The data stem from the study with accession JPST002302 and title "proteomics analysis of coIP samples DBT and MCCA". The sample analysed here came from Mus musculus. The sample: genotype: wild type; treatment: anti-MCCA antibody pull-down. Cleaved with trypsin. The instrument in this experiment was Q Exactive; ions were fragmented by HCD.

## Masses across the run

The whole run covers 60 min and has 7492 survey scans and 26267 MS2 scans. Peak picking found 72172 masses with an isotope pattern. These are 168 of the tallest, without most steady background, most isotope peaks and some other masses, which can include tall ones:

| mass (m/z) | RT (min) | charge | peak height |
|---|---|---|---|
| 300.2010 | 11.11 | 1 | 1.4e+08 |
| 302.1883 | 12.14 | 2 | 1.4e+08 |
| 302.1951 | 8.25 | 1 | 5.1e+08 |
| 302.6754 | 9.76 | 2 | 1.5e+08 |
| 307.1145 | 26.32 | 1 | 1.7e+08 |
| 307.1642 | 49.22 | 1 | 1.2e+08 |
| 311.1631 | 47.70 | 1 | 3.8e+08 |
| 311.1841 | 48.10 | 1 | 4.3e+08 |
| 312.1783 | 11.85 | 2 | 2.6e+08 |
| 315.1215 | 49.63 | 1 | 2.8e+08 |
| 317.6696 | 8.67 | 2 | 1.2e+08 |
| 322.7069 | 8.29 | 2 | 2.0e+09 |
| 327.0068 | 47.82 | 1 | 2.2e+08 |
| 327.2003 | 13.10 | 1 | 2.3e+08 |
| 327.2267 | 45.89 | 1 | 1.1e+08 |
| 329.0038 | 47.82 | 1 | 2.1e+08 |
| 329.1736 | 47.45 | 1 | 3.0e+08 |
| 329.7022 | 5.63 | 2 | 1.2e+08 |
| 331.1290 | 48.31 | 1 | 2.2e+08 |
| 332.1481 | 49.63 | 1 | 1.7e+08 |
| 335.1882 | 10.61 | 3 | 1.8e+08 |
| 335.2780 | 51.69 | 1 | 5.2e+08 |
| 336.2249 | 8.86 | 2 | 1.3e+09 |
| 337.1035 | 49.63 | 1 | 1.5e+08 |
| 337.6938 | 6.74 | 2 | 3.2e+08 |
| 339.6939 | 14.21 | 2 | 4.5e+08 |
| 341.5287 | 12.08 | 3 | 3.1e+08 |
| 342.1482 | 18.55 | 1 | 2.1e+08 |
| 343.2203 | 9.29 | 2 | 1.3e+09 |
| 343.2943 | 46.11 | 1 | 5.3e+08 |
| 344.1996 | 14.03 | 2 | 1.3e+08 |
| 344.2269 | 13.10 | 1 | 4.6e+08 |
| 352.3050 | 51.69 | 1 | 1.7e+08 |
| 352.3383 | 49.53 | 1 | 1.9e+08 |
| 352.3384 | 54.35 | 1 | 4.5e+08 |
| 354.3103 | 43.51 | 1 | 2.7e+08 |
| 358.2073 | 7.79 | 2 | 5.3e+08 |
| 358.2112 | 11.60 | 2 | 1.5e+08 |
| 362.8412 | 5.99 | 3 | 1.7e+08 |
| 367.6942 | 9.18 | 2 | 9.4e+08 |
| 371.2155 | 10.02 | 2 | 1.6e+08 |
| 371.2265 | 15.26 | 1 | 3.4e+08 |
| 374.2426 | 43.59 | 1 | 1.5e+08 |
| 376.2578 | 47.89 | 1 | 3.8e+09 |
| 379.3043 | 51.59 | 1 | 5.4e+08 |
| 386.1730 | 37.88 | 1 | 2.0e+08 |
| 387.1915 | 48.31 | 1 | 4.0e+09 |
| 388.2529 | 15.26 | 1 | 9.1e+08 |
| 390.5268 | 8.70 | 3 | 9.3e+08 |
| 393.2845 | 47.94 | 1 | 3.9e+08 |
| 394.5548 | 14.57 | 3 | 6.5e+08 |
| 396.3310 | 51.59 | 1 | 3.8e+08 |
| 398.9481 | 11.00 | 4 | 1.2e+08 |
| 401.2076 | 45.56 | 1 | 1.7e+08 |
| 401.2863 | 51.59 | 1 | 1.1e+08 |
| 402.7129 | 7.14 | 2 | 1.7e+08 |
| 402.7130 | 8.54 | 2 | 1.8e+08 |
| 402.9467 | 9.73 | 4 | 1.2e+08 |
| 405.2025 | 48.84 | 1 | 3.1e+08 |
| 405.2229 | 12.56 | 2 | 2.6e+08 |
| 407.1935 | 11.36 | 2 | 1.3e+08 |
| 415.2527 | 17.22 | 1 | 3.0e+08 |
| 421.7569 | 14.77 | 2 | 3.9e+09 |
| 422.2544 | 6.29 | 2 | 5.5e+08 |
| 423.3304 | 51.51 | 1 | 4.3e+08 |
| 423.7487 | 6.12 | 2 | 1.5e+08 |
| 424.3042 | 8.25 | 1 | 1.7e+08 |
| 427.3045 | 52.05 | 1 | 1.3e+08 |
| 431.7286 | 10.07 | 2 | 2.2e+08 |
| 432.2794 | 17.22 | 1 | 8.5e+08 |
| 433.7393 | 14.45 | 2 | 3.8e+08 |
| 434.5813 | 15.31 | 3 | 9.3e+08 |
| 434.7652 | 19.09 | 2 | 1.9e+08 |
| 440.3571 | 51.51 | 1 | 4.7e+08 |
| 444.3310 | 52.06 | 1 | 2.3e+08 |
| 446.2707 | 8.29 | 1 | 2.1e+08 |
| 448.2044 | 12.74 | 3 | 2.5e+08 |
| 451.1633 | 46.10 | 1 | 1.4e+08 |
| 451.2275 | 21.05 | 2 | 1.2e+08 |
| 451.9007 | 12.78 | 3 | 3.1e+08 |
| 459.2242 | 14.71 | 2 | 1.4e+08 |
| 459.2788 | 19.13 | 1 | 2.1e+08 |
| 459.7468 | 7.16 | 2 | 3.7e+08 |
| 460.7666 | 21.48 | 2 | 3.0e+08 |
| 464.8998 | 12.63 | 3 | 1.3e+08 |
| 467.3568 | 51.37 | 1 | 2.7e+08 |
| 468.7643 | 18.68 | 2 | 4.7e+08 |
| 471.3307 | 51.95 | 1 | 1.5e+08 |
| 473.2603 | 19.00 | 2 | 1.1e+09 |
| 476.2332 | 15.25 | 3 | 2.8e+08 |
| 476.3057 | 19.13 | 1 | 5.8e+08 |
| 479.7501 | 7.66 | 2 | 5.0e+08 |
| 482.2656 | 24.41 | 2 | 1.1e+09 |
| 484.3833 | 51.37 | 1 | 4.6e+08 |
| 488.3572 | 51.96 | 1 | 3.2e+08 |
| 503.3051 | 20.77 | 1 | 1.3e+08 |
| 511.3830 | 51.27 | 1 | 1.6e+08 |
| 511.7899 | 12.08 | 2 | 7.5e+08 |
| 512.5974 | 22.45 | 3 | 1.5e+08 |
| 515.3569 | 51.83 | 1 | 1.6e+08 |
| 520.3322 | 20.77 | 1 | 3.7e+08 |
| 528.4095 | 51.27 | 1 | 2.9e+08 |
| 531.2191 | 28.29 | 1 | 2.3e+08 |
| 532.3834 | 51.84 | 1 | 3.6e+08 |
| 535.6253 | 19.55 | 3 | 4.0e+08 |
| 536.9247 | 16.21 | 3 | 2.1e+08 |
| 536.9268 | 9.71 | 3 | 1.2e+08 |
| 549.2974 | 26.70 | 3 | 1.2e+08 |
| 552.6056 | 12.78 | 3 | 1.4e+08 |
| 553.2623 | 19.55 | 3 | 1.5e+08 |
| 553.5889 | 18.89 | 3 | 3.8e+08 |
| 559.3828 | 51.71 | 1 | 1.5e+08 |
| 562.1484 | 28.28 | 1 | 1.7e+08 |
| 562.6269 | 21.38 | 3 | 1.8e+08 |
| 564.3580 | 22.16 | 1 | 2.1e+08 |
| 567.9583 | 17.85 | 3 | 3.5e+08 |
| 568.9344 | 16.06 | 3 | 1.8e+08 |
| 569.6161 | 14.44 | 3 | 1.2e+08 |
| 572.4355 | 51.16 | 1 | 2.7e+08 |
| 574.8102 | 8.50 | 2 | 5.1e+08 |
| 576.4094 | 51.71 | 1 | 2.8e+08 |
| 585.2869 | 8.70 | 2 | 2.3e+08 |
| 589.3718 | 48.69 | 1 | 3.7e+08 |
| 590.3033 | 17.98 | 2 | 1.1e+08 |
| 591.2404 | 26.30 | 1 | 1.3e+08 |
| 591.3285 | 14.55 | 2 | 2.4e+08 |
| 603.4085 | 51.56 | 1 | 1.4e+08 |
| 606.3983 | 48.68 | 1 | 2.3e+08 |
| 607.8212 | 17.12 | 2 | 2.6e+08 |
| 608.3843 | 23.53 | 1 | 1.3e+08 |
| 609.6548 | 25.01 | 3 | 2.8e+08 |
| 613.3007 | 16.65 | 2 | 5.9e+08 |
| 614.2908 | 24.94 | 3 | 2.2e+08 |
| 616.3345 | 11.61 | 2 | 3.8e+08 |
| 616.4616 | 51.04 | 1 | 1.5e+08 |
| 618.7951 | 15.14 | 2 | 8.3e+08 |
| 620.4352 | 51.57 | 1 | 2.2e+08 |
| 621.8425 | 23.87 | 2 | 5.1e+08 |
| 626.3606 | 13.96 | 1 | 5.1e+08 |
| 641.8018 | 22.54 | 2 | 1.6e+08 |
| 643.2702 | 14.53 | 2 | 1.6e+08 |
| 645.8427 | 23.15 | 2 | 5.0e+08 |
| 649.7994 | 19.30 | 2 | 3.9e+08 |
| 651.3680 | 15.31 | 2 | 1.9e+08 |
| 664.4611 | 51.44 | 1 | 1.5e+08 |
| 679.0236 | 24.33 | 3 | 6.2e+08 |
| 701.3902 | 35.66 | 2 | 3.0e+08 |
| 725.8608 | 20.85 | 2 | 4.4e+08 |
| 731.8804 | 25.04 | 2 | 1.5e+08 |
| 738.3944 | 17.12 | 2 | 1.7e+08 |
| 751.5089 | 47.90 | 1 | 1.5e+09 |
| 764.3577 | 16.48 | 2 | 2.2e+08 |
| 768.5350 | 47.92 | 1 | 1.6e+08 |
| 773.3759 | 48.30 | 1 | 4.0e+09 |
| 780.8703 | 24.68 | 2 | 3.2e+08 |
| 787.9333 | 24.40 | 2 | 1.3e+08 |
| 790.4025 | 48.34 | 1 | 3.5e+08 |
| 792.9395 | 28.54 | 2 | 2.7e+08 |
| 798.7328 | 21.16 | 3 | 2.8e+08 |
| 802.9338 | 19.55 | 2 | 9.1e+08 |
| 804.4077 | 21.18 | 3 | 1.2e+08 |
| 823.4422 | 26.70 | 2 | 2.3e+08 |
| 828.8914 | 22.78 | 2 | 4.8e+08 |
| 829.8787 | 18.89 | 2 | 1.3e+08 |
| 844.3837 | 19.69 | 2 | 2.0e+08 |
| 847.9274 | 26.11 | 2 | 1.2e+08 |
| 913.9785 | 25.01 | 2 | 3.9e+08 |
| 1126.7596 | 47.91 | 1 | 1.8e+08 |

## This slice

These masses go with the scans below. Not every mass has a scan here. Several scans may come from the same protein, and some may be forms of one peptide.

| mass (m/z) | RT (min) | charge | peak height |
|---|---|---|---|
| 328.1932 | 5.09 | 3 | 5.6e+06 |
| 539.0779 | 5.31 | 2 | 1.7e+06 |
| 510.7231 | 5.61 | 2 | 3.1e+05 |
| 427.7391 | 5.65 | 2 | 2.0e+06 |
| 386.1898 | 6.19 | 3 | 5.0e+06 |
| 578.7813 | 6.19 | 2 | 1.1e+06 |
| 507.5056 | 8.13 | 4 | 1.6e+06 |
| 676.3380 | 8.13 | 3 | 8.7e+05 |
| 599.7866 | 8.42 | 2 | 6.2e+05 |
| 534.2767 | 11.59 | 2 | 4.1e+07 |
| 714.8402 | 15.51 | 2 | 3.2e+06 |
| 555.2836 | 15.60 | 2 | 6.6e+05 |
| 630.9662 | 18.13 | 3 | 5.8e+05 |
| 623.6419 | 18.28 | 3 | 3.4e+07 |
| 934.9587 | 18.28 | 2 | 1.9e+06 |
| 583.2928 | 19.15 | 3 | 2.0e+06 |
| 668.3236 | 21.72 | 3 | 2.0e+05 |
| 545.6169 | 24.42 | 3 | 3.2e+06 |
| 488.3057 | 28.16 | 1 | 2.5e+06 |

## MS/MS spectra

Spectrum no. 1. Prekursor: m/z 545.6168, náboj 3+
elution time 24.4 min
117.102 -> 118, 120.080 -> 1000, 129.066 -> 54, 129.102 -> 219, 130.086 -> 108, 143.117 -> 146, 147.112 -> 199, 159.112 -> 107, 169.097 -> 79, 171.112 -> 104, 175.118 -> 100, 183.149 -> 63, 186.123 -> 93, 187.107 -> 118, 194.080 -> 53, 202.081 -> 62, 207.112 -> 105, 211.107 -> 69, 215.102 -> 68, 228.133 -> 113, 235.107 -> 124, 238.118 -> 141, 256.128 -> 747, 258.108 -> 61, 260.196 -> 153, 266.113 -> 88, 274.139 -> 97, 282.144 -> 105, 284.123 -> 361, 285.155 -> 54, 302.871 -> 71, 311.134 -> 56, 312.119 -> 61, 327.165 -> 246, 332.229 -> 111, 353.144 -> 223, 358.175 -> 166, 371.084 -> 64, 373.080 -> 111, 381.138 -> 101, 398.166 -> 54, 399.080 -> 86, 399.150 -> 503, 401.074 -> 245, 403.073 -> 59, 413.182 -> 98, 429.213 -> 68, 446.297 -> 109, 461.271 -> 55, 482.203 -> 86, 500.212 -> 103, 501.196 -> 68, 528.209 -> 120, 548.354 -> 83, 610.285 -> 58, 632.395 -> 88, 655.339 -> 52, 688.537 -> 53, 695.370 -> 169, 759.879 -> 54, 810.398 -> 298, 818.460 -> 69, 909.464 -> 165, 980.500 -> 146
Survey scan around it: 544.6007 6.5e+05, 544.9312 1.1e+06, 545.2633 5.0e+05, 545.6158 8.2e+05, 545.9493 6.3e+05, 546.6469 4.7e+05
Fragment annotation: 147.112 [y1 +K], 332.229 [y3 +GK], 461.271 [y4 +E], 695.370 [y6 +SF], 810.398 [y7 +D], 909.464 [y8 +V], 980.500 [y9 +A], 228.133 [b2 +VQ], 285.155 [b3 +G], 655.339 [b6 +LEQ], 129.102 [y1-H2O], 130.086 [y1-NH3], 759.879 [y14-NH3++], 211.107 [b2-NH3], 120.080 [imm. F]
Leading candidate: VQGLEQAVDSFEGKK
Probability correct: 99%
Protein: BAG family molecular chaperone regulator 3 (Bag3, Q9JLV1)

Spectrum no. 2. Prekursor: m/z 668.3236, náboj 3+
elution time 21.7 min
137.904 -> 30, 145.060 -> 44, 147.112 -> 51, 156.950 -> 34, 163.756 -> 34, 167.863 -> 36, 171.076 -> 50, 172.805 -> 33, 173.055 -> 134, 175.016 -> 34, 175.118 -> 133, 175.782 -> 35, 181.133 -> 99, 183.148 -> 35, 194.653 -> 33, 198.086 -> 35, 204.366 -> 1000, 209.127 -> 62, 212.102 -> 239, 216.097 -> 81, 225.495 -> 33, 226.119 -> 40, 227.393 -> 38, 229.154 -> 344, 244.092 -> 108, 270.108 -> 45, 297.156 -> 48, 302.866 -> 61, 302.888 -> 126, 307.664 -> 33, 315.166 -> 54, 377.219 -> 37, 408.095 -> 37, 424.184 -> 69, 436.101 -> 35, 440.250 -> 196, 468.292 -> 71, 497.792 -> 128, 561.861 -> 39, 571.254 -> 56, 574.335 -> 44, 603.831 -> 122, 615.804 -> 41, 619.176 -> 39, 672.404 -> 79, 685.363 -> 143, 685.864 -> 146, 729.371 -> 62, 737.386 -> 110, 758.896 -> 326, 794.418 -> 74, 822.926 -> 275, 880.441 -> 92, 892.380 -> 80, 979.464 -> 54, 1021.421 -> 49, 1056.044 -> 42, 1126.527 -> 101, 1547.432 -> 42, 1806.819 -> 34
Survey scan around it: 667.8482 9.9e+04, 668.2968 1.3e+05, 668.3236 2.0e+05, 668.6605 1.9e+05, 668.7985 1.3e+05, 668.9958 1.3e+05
Fragment annotation: 175.118 [y1 +R], 468.292 [y4 +PPV], 497.792 [y8++], 603.831 [y10++ +PD], 685.363 [y11++ +Y], 758.896 [y12++ +F], 794.418 [y13++ +A], 822.926 [y14++ +G], 880.441 [y15++ +D], 173.055 [b2 +DG], 244.092 [b3 +A], 145.060 [a2], 216.097 [a3], 685.864 [y11++ isotope]
Leading candidate: DGADGAFYPDEIQRPPVR
Probability correct: 99%
Protein: Tax1-binding protein 1 homolog (Tax1bp1, Q3UKC1)

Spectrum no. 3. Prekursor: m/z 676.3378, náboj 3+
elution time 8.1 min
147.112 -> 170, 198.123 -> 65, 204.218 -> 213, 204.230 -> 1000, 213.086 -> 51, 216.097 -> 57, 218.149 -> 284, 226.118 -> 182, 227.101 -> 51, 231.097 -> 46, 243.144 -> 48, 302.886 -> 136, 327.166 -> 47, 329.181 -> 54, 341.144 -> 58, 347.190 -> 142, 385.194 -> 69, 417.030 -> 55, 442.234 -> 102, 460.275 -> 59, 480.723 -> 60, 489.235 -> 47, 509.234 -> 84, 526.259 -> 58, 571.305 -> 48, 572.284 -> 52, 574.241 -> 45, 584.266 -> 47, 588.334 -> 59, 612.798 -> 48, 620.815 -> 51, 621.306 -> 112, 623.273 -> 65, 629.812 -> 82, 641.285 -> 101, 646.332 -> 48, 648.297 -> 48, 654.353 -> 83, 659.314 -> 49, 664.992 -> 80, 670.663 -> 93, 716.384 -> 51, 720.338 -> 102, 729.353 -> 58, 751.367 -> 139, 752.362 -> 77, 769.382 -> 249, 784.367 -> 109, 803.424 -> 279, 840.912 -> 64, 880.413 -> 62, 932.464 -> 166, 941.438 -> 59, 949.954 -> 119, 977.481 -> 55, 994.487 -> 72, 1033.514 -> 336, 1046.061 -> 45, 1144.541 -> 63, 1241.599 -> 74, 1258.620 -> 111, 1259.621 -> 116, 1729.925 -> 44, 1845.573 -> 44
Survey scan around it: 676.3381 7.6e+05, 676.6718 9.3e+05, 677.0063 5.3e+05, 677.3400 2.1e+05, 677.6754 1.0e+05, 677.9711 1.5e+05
Fragment annotation: 147.112 [y1 +K], 218.149 [y2 +A], 347.190 [y3 +E], 460.275 [y4 +L], 588.334 [y5 +Q], 716.384 [y6 +Q], 803.424 [y7 +S], 932.464 [y8 +E], 1033.514 [y9 +T], 1258.620 [y11 +PQ], 629.812 [y11++], 751.367 [y13++ +KD], 949.954 [y17++], 526.259 [b5], 654.353 [b6 +K], 769.382 [b7 +D], 385.194 [b7++], 994.487 [b9 +PQ], 612.798 [b11++ +TE], 720.338 [b13++ +SQ], 784.367 [b14++ +Q], 840.912 [b15++ +L], 329.181 [y3-H2O], 571.305 [y5-NH3], 1144.541 [y10-NH3], 572.284 [y10-H2O++], 1241.599 [y11-NH3], 620.815 [y11-H2O++], 621.306 [y11-NH3++], 941.438 [y17-NH3++], 509.234 [b5-NH3], 752.362 [b7-NH3], 489.235 [b9-NH3++], 670.663 [precursor-NH3+++], 198.123 [int. PQ-CO], 213.086 [int. DP], 216.097 [int. SQ], 226.118 [int. PQ], 227.101 [int. PE], 231.097 [int. TE], 243.144 [int. NK], 327.166 [int. PQT], 341.144 [int. PEN], 584.266 [int. PENKD], 1259.621 [y11 isotope]
Leading candidate: KGPENKDPQTESQQLEAK
Probability correct: 99%
Protein: BAG family molecular chaperone regulator 3 (Bag3, Q9JLV1)

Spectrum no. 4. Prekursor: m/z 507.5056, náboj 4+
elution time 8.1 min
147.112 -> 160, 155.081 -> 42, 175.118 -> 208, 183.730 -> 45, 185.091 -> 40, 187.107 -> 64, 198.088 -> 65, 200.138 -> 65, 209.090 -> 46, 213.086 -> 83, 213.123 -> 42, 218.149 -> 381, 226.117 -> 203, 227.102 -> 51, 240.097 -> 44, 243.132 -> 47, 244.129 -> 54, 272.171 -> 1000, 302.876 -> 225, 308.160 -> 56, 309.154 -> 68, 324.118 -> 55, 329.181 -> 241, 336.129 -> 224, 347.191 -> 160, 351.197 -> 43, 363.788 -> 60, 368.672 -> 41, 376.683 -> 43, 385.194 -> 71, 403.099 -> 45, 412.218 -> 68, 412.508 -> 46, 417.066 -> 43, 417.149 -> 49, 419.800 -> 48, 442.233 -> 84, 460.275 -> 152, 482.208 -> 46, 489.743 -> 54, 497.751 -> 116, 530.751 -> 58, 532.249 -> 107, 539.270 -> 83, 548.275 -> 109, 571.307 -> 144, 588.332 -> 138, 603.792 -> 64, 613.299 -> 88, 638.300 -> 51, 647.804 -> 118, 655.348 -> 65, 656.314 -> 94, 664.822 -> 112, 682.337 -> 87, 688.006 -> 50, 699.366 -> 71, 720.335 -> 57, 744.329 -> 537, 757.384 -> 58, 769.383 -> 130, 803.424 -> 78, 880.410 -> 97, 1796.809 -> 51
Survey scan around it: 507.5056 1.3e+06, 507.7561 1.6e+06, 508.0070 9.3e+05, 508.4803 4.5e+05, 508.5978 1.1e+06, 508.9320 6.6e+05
The same neutral mass as scan 3, in a different charge state and at about the same time. The peaks in common include that scan's b7++, b13++, y1, y2, y3, y4, y5 and y7.
Fragment annotation: 147.112 [y1 +K], 218.149 [y2 +A], 347.191 [y3 +E], 460.275 [y4 +L], 588.332 [y5 +Q], 803.424 [y7 +SQ], 539.270 [y14+++], 412.218 [b4], 769.383 [b7 +NKD], 385.194 [b7++], 497.751 [b9++ +PQ], 548.275 [b10++ +T], 656.314 [b12++ +ES], 720.335 [b13++ +Q], 200.138 [y2-H2O], 329.181 [y3-H2O], 571.307 [y5-NH3], 699.366 [y6-NH3], 376.683 [b7-NH3++], 603.792 [b11-H2O++], 647.804 [b12-NH3++]
Leading candidate: KGPENKDPQTESQQLEAK
Probability correct: 99%
Protein: BAG family molecular chaperone regulator 3 (Bag3, Q9JLV1)

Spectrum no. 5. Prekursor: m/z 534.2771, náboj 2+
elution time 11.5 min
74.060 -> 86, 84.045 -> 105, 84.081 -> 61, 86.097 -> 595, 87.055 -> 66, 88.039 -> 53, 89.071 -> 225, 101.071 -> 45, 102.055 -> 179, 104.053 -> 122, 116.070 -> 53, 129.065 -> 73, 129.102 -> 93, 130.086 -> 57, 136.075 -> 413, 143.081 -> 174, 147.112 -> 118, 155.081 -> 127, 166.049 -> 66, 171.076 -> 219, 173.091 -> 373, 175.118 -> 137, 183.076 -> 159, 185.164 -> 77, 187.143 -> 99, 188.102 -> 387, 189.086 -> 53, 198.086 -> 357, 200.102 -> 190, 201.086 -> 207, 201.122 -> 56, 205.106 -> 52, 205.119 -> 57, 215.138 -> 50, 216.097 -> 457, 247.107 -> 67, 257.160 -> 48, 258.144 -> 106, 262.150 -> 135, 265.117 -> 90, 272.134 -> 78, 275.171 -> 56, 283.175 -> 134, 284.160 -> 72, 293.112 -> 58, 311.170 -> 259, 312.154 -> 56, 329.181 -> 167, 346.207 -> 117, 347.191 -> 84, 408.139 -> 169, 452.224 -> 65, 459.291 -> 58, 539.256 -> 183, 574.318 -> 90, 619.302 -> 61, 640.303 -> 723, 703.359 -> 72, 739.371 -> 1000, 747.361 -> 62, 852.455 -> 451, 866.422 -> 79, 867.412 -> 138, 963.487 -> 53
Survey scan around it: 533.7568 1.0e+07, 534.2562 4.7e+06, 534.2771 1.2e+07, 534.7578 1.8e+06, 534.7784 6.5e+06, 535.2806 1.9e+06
Fragment annotation: 175.118 [y1 +R], 452.224 [y3 +YN], 539.256 [y4 +S], 640.303 [y5 +T], 739.371 [y6 +V], 852.455 [y7 +I], 216.097 [b2 +NT], 329.181 [b3 +I], 272.134 [y2-NH3], 198.086 [b2-H2O], 311.170 [b3-H2O], 312.154 [b3-NH3], 87.055 [a1], 188.102 [a2], 171.076 [int. TS-H2O], 187.143 [int. TI-CO], 189.086 [int. TS], 201.122 [int. VT], 215.138 [int. TI], 74.060 [imm. T], 86.097 [imm. L/I], 136.075 [imm. Y]
Leading candidate: NTIVTSYNR
Probability correct: 99%
Protein: Aconitate hydratase, mitochondrial (Aco2, Q99KI0)

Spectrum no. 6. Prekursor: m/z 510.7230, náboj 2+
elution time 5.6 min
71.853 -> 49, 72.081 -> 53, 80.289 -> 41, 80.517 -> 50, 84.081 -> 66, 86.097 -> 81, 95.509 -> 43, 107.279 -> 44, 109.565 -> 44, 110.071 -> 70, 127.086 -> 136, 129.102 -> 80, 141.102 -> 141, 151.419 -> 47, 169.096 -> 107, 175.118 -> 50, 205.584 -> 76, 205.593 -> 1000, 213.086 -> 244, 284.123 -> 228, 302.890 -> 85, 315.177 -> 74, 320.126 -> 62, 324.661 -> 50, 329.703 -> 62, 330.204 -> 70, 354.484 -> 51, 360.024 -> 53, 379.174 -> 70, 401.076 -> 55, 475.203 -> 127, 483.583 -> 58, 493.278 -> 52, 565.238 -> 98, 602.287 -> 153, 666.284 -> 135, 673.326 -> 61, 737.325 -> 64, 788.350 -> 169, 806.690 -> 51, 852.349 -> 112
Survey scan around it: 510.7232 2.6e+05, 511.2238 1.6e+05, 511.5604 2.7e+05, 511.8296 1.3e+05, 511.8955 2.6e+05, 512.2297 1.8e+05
Fragment annotation: 175.118 [y1 +R], 379.174 [y3 +M(ox)G], 565.238 [y5 +AD], 666.284 [y6 +T], 737.325 [y7 +A], 852.349 [y8 +D], 475.203 [y9++ +P], 169.096 [b2 +AP], 284.123 [b3 +D], 315.177 [y3-CH4SO], 602.287 [y6-CH4SO], 673.326 [y7-CH4SO], 788.350 [y8-CH4SO], 141.102 [a2]
Leading candidate: APDATADM(ox)GR
Probability correct: 99%
Protein: Alpha-mannosidase 2C1 (Man2c1, Q91W89)

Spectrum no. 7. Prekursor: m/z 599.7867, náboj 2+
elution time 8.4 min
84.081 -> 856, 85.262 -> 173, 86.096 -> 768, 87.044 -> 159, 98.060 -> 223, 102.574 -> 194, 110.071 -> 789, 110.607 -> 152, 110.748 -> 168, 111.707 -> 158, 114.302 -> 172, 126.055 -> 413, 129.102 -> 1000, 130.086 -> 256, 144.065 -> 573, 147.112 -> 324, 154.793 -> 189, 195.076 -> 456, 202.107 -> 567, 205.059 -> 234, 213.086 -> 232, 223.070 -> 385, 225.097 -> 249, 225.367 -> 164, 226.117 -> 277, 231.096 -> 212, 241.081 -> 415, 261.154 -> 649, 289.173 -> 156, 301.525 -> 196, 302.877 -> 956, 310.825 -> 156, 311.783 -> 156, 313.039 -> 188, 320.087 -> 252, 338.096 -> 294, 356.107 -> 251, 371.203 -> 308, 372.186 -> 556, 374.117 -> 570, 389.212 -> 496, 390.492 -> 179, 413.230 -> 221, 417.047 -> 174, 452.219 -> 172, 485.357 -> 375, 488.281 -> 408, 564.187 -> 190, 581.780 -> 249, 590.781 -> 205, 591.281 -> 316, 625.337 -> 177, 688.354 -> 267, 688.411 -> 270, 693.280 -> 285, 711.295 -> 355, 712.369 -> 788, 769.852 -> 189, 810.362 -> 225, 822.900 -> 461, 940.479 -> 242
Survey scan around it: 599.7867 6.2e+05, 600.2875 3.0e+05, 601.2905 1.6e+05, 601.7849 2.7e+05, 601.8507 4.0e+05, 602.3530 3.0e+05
Fragment annotation: 147.112 [y1 +K], 261.154 [y2 +N], 389.212 [y3 +Q], 488.281 [y4 +V], 625.337 [y5 +H], 712.369 [y6 +S], 413.230 [y7++ +L], 940.479 [y8 +D], 374.117 [b3 +(ac)-ESD], 711.295 [b6 +LSH], 810.362 [b7 +V], 129.102 [y1-H2O], 130.086 [y1-NH3], 371.203 [y3-H2O], 372.186 [y3-NH3], 241.081 [b2-H2O], 356.107 [b3-H2O], 693.280 [b6-H2O], 144.065 [a1], 231.096 [a2], 590.781 [precursor-H2O++], 225.097 [int. SH], 452.219 [int. SHVQ], 84.081 [imm. K-NH3], 86.096 [imm. L/I], 110.071 [imm. H]
Leading candidate: (ac)-ESDLSHVQNK
Probability correct: 85%
Protein: Heterogeneous nuclear ribonucleoprotein Q (Hnrnpr, Q8VHM5)

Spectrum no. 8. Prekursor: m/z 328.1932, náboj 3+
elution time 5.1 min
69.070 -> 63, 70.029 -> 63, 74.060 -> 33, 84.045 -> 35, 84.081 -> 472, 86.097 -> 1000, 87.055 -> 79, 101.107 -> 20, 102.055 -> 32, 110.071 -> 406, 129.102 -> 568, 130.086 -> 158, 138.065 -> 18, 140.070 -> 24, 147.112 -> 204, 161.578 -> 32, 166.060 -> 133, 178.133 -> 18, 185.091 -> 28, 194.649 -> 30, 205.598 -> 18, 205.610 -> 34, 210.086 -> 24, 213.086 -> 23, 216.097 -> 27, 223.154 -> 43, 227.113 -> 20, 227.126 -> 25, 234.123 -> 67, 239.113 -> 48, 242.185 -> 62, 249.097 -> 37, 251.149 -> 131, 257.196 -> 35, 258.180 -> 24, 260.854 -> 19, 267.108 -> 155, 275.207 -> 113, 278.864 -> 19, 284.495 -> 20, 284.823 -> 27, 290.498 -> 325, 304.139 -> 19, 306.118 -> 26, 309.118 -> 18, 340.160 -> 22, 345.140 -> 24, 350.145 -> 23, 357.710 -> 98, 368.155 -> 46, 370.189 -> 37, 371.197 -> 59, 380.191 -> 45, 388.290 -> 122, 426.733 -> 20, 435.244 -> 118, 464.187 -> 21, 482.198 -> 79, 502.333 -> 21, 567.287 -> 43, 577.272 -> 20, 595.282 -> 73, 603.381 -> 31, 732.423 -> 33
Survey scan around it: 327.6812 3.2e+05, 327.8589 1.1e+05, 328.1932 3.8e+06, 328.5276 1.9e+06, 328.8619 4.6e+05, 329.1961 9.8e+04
Fragment annotation: 147.112 [y1 +K], 74.060 [y1++], 275.207 [y2 +K], 388.290 [y3 +L], 194.649 [y3++], 502.333 [y4 +N], 603.381 [y5 +T], 732.423 [y6 +E], 435.244 [y7++ +H], 290.498 [y7+++], 251.149 [b2 +IH], 380.191 [b3 +E], 595.282 [b5 +TN], 129.102 [y1-H2O], 130.086 [y1-NH3], 257.196 [y2-H2O], 258.180 [y2-NH3], 357.710 [y6-H2O++], 426.733 [y7-NH3++], 577.272 [b5-H2O], 223.154 [a2], 567.287 [a5], 216.097 [int. TN], 239.113 [int. HE-CO], 242.185 [int. LK], 249.097 [int. HE-H2O], 267.108 [int. HE], 345.140 [int. ETN], 350.145 [int. HET-H2O], 368.155 [int. HET], 482.198 [int. HETN], 84.045 [imm. E-H2O], 84.081 [imm. K-NH3], 86.097 [imm. L/I], 87.055 [imm. N], 101.107 [imm. K], 102.055 [imm. E], 110.071 [imm. H]
Leading candidate: IHETNLKK
Probability correct: 99%
Protein: Aconitate hydratase, mitochondrial (Aco2, Q99KI0)

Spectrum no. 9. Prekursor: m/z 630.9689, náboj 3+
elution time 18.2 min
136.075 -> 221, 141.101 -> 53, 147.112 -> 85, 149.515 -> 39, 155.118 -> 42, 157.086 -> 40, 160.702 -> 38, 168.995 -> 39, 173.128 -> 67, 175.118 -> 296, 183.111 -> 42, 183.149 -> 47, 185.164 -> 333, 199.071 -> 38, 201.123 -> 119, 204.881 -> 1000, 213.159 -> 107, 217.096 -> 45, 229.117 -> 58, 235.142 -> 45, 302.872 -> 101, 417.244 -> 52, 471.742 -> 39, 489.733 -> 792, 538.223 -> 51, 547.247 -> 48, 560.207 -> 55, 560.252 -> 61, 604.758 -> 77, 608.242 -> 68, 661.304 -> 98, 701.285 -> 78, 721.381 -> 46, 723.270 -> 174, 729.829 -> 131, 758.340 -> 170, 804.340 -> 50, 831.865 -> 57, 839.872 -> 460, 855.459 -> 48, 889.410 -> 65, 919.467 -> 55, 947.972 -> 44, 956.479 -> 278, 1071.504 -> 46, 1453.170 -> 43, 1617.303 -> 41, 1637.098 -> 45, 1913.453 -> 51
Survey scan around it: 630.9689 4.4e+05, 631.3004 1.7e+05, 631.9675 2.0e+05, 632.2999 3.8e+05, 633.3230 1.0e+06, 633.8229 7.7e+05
Fragment annotation: 175.118 [y1 +R], 417.244 [y3 +IE], 489.733 [y8++], 547.247 [y9++ +D], 604.758 [y10++ +D], 661.304 [y11++ +L], 729.829 [y12++ +H], 758.340 [y13++ +G], 839.872 [y14++ +Y], 560.252 [y14+++], 889.410 [y15++ +V], 213.159 [b2 +IV], 185.164 [a2], 201.123 [int. LD-CO], 229.117 [int. LD], 136.075 [imm. Y]
Leading candidate: IVYGHLDDPANQEIER and a sodium ion in place of a proton (+21.982 Da), position not fixed by the fragments
Probability correct: 90%
Protein: Aconitate hydratase, mitochondrial (Aco2, Q99KI0)

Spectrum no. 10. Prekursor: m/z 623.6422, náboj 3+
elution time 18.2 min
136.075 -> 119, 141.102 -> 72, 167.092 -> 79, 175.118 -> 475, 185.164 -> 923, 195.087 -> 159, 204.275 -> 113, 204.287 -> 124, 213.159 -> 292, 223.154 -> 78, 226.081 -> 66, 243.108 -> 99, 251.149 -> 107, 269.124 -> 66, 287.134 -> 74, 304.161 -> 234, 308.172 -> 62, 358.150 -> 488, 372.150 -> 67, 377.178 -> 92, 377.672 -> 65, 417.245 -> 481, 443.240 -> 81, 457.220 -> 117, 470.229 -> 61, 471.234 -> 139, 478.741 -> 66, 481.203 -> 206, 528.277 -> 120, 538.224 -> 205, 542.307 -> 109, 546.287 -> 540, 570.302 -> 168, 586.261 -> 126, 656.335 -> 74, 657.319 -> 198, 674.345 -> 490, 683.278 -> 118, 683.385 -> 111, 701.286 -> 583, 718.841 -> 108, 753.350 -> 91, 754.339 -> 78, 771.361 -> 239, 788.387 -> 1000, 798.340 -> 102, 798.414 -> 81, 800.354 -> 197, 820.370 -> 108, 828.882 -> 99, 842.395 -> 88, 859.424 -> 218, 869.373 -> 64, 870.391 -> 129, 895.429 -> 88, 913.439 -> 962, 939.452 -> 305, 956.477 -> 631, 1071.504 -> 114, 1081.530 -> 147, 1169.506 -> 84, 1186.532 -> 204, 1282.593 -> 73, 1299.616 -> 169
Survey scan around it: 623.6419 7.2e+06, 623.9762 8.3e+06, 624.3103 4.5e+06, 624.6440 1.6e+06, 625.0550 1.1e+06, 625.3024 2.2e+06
Against scan 9, this peptide measures about 21.98 Da lighter. Shared peaks include that scan's b2, y1 and y3. Shifted by that mass, divided by the ion's charge: scan 9's y8++ to 478.741, y12++ to 718.841, y14++ to 828.882.
Fragment annotation: 175.118 [y1 +R], 304.161 [y2 +E], 417.245 [y3 +I], 546.287 [y4 +E], 674.345 [y5 +Q], 788.387 [y6 +N], 859.424 [y7 +A], 956.477 [y8 +P], 478.741 [y8++], 1071.504 [y9 +D], 1186.532 [y10 +D], 1299.616 [y11 +L], 718.841 [y12++ +H], 828.882 [y14++ +YG], 213.159 [b2 +IV], 570.302 [b5 +YGH], 683.385 [b6 +L], 798.414 [b7 +D], 913.439 [b8 +D], 457.220 [b8++], 1081.530 [b10 +PA], 287.134 [y2-NH3], 528.277 [y4-H2O], 656.335 [y5-H2O], 657.319 [y5-NH3], 771.361 [y6-NH3], 842.395 [y7-NH3], 939.452 [y8-NH3], 470.229 [y8-NH3++], 1169.506 [y10-NH3], 1282.593 [y11-NH3], 820.370 [y14-NH3++], 895.429 [b8-H2O], 185.164 [a2], 542.307 [a5], 167.092 [int. GH-CO], 195.087 [int. GH], 223.154 [int. HL-CO], 243.108 [int. NQ], 251.149 [int. HL], 308.172 [int. GHL], 358.150 [int. YGH], 372.150 [int. NQE], 471.234 [int. YGHL], 481.203 [int. HLDD], 136.075 [imm. Y]
Leading candidate: IVYGHLDDPANQEIER
Probability correct: 99%
Protein: Aconitate hydratase, mitochondrial (Aco2, Q99KI0)

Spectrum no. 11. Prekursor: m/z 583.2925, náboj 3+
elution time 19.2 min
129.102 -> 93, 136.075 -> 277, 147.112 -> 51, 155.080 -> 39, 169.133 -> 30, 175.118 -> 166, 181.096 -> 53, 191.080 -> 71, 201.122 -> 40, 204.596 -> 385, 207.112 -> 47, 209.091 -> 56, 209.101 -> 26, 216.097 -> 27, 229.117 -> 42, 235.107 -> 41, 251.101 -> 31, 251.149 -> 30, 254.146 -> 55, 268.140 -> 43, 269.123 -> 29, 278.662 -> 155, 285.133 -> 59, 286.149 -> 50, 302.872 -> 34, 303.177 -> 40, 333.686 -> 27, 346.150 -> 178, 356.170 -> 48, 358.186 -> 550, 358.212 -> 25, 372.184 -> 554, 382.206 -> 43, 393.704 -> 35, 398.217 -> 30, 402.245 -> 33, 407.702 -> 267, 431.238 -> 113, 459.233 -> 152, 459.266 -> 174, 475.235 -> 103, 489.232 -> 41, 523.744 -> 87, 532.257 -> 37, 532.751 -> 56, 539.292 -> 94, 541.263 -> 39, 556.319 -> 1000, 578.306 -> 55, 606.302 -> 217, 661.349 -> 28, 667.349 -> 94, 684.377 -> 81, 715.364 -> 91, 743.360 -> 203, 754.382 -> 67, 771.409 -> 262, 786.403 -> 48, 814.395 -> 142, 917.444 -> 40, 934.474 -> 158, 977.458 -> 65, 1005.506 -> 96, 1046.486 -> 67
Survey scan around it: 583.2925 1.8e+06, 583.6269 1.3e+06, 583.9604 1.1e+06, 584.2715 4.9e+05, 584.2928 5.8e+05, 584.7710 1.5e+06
Fragment annotation: 175.118 [y1 +R], 303.177 [y2 +Q], 402.245 [y3 +V], 459.266 [y4 +G], 556.319 [y5 +P], 278.662 [y5++], 684.377 [y6 +Q], 771.409 [y7 +S], 934.474 [y8 +Y], 1005.506 [y9 +A], 209.091 [b2 +(pyro)-QP], 346.150 [b3 +H], 459.233 [b4 +L], 606.302 [b5 +F], 743.360 [b6 +H], 372.184 [b6++], 814.395 [b7 +A], 407.702 [b7++], 977.458 [b8 +Y], 489.232 [b8++], 532.751 [b9++ +S], 286.149 [y2-NH3], 539.292 [y5-NH3], 667.349 [y6-NH3], 754.382 [y7-NH3], 917.444 [y8-NH3], 191.080 [b2-H2O], 1046.486 [b9-H2O], 523.744 [b9-H2O++], 181.096 [a2], 431.238 [a4], 578.306 [a5], 715.364 [a6], 786.403 [a7], 155.080 [int. PG], 207.112 [int. AY-CO], 209.101 [int. HA], 216.097 [int. SQ], 235.107 [int. AY], 251.101 [int. YS], 251.149 [int. HL], 285.133 [int. FH], 356.170 [int. FHA], 382.206 [int. QPGV], 398.217 [int. HLF], 136.075 [imm. Y]
Leading candidate: (pyro)-QPHLFHAYSQPGVQR
Probability correct: 99%
Protein: BAG family molecular chaperone regulator 3 (Bag3, Q9JLV1)

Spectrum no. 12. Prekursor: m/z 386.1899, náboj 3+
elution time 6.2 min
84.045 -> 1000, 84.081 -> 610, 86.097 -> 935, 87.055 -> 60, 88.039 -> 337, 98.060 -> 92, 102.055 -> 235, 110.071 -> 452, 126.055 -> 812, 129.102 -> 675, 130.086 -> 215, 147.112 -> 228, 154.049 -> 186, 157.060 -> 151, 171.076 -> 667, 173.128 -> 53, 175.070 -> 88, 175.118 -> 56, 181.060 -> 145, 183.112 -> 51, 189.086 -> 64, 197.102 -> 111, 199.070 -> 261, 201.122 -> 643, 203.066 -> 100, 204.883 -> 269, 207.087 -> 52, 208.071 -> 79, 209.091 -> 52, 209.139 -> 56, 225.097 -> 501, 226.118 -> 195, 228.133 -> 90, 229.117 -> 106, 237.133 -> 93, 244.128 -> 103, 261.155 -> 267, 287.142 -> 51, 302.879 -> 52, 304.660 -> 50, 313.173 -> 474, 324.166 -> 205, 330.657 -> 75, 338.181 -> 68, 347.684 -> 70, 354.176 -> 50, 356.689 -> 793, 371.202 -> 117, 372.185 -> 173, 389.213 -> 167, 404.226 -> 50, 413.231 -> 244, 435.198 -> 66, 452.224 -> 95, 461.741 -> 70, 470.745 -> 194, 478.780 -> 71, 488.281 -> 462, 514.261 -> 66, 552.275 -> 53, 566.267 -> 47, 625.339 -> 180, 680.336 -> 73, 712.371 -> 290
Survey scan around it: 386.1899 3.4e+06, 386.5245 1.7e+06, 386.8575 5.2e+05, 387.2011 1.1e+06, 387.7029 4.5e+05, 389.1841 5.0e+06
Against scan 7, this peptide measures about 42.01 Da lighter. The peaks in common include scan 7's y1, y2, y3, y4, y5, y6 and y7++.
Fragment annotation: 147.112 [y1 +K], 261.155 [y2 +N], 389.213 [y3 +Q], 488.281 [y4 +V], 625.339 [y5 +H], 313.173 [y5++], 712.371 [y6 +S], 356.689 [y6++], 413.231 [y7++ +L], 470.745 [y8++ +D], 514.261 [y9++ +S], 129.102 [y1-H2O], 130.086 [y1-NH3], 244.128 [y2-NH3], 371.202 [y3-H2O], 372.185 [y3-NH3], 304.660 [y5-NH3++], 347.684 [y6-H2O++], 404.226 [y7-H2O++], 461.741 [y8-H2O++], 199.070 [b2-H2O], 102.055 [a1], 189.086 [a2], 173.128 [int. LS-CO], 175.070 [int. SD-CO], 183.112 [int. LS-H2O], 197.102 [int. SH-CO], 201.122 [int. LS], 203.066 [int. SD], 207.087 [int. SH-H2O], 209.139 [int. HV-CO], 225.097 [int. SH], 228.133 [int. VQ], 229.117 [int. DL], 237.133 [int. HV], 324.166 [int. SHV], 338.181 [int. LSH], 452.224 [int. SHVQ], 84.045 [imm. E-H2O], 84.081 [imm. K-NH3], 86.097 [imm. L/I], 87.055 [imm. N], 88.039 [imm. D], 110.071 [imm. H]
Leading candidate: ESDLSHVQNK
Probability correct: 99%
Protein: Heterogeneous nuclear ribonucleoprotein Q (Hnrnpr, Q8VHM5)

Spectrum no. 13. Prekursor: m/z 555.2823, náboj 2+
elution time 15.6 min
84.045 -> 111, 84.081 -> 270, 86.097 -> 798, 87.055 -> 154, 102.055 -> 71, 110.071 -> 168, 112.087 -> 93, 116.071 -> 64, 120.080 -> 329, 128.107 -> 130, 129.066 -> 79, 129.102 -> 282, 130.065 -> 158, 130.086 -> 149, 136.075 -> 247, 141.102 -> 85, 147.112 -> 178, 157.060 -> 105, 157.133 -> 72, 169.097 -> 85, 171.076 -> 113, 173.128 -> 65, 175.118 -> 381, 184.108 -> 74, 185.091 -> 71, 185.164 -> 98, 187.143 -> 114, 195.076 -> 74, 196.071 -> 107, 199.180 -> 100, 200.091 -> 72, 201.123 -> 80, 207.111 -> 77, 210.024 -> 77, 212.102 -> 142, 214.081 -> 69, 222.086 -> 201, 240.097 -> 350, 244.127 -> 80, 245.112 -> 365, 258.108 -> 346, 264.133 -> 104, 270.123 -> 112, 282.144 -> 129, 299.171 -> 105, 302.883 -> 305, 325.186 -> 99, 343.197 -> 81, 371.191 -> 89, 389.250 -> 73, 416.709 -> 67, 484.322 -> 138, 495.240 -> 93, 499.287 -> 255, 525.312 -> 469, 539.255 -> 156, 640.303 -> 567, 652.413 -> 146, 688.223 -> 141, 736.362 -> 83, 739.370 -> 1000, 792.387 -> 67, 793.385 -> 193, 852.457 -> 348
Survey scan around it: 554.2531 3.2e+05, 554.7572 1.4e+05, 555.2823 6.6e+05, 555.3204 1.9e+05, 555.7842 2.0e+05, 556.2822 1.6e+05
Relative to scan 5, this peptide measures about 42.01 Da heavier. Recurring here: that scan's y1, y4, y5, y6 and y7. Moved by the same mass: that scan's b2 to 258.108, b3 to 371.191.
Fragment annotation: 175.118 [y1 +R], 539.255 [y4 +SYN], 640.303 [y5 +T], 739.370 [y6 +V], 852.457 [y7 +I], 157.060 [b1 +(ac)-N], 258.108 [b2 +T], 371.191 [b3 +I], 240.097 [b2-H2O], 129.066 [a1], 343.197 [a3], 86.097 [imm. L/I], 87.055 [imm. N], 112.087 [imm. R-NH3], 136.075 [imm. Y]
Leading candidate: (ac)-NTIVTSYNR
Probability correct: 85%
Protein: Aconitate hydratase, mitochondrial (Aco2, Q99KI0)

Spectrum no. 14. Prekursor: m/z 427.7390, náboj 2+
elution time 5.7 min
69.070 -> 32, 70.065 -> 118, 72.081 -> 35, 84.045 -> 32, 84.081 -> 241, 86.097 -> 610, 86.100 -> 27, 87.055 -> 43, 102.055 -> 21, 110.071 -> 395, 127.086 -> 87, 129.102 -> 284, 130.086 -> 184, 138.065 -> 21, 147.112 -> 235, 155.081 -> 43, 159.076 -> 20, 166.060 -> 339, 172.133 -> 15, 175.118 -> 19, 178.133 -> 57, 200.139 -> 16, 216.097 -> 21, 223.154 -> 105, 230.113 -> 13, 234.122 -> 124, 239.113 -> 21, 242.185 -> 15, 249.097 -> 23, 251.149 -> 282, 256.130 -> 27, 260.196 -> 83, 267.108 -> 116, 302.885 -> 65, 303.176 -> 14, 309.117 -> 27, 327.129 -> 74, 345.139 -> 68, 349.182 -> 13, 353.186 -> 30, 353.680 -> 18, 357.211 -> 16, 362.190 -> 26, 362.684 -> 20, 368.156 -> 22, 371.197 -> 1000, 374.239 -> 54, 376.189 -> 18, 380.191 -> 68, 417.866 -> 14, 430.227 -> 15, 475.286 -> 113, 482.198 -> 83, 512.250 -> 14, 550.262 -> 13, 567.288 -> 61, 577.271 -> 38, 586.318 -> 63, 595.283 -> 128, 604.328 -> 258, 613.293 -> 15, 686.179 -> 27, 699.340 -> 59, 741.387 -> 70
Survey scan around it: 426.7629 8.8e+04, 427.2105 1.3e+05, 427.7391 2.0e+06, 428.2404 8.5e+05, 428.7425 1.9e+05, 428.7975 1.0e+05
Against scan 8, this peptide measures about 128.09 Da lighter. The peaks in common include scan 8's b2, b3, b5 and y1. Shifted by that mass, divided by the ion's charge: that scan's y3 to 260.196 (y2 here), y4 to 374.239 (y3 here), y5 to 475.286 (y4 here), y6 to 604.328 (y5 here), y7++ to 371.197 (y6++ here).
Fragment annotation: 147.112 [y1 +K], 260.196 [y2 +L], 374.239 [y3 +N], 475.286 [y4 +T], 604.328 [y5 +E], 741.387 [y6 +H], 371.197 [y6++], 251.149 [b2 +IH], 380.191 [b3 +E], 595.283 [b5 +TN], 129.102 [y1-H2O], 130.086 [y1-NH3], 242.185 [y2-H2O], 357.211 [y3-NH3], 586.318 [y5-H2O], 362.190 [y6-H2O++], 362.684 [y6-NH3++], 577.271 [b5-H2O], 223.154 [a2], 567.288 [a5], 216.097 [int. TN], 239.113 [int. HE-CO], 249.097 [int. HE-H2O], 267.108 [int. HE], 327.129 [int. ETN-H2O], 345.139 [int. ETN], 368.156 [int. HET], 482.198 [int. HETN], 84.045 [imm. E-H2O], 84.081 [imm. K-NH3], 86.097 [imm. L/I], 87.055 [imm. N], 102.055 [imm. E], 110.071 [imm. H]
Leading candidate: IHETNLK
Probability correct: 99%
Protein: Aconitate hydratase, mitochondrial (Aco2, Q99KI0)

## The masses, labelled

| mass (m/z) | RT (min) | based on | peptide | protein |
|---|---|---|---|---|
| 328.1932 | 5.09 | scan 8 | IHETNLKK | Aco2 |
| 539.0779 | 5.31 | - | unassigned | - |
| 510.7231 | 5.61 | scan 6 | APDATADM(ox)GR | Man2c1 |
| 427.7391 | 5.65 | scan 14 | IHETNLK | Aco2 |
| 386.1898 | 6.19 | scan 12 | ESDLSHVQNK | Hnrnpr |
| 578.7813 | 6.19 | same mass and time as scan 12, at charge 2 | ESDLSHVQNK | Hnrnpr |
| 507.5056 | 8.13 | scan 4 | KGPENKDPQTESQQLEAK | Bag3 |
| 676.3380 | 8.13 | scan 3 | KGPENKDPQTESQQLEAK | Bag3 |
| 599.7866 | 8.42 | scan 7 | (ac)-ESDLSHVQNK | Hnrnpr |
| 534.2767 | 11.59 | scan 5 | NTIVTSYNR | Aco2 |
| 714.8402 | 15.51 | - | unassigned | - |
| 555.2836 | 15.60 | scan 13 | (ac)-NTIVTSYNR | Aco2 |
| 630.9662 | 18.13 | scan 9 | IVYGHLDDPANQEIER and a sodium ion in place of a proton (+21.982 Da), position not fixed by the fragments | Aco2 |
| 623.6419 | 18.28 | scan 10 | IVYGHLDDPANQEIER | Aco2 |
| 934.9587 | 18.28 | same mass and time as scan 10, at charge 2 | IVYGHLDDPANQEIER | Aco2 |
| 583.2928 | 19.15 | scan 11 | (pyro)-QPHLFHAYSQPGVQR | Bag3 |
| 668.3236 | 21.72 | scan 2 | DGADGAFYPDEIQRPPVR | Tax1bp1 |
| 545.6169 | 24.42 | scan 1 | VQGLEQAVDSFEGKK | Bag3 |
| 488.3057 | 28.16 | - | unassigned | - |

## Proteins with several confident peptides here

- Scans 1, 3, 4 and 11: 3 peptides of BAG family molecular chaperone regulator 3 (Bag3, Q9JLV1). These scans cover residues 109-123, 437-451 and 540-557 of its 577 residues.
- Scans 5, 8, 9, 10, 13 and 14: 4 peptides of Aconitate hydratase, mitochondrial (Aco2, Q99KI0). These scans cover residues 69-84, 466-474 and 694-701 of its 780 residues.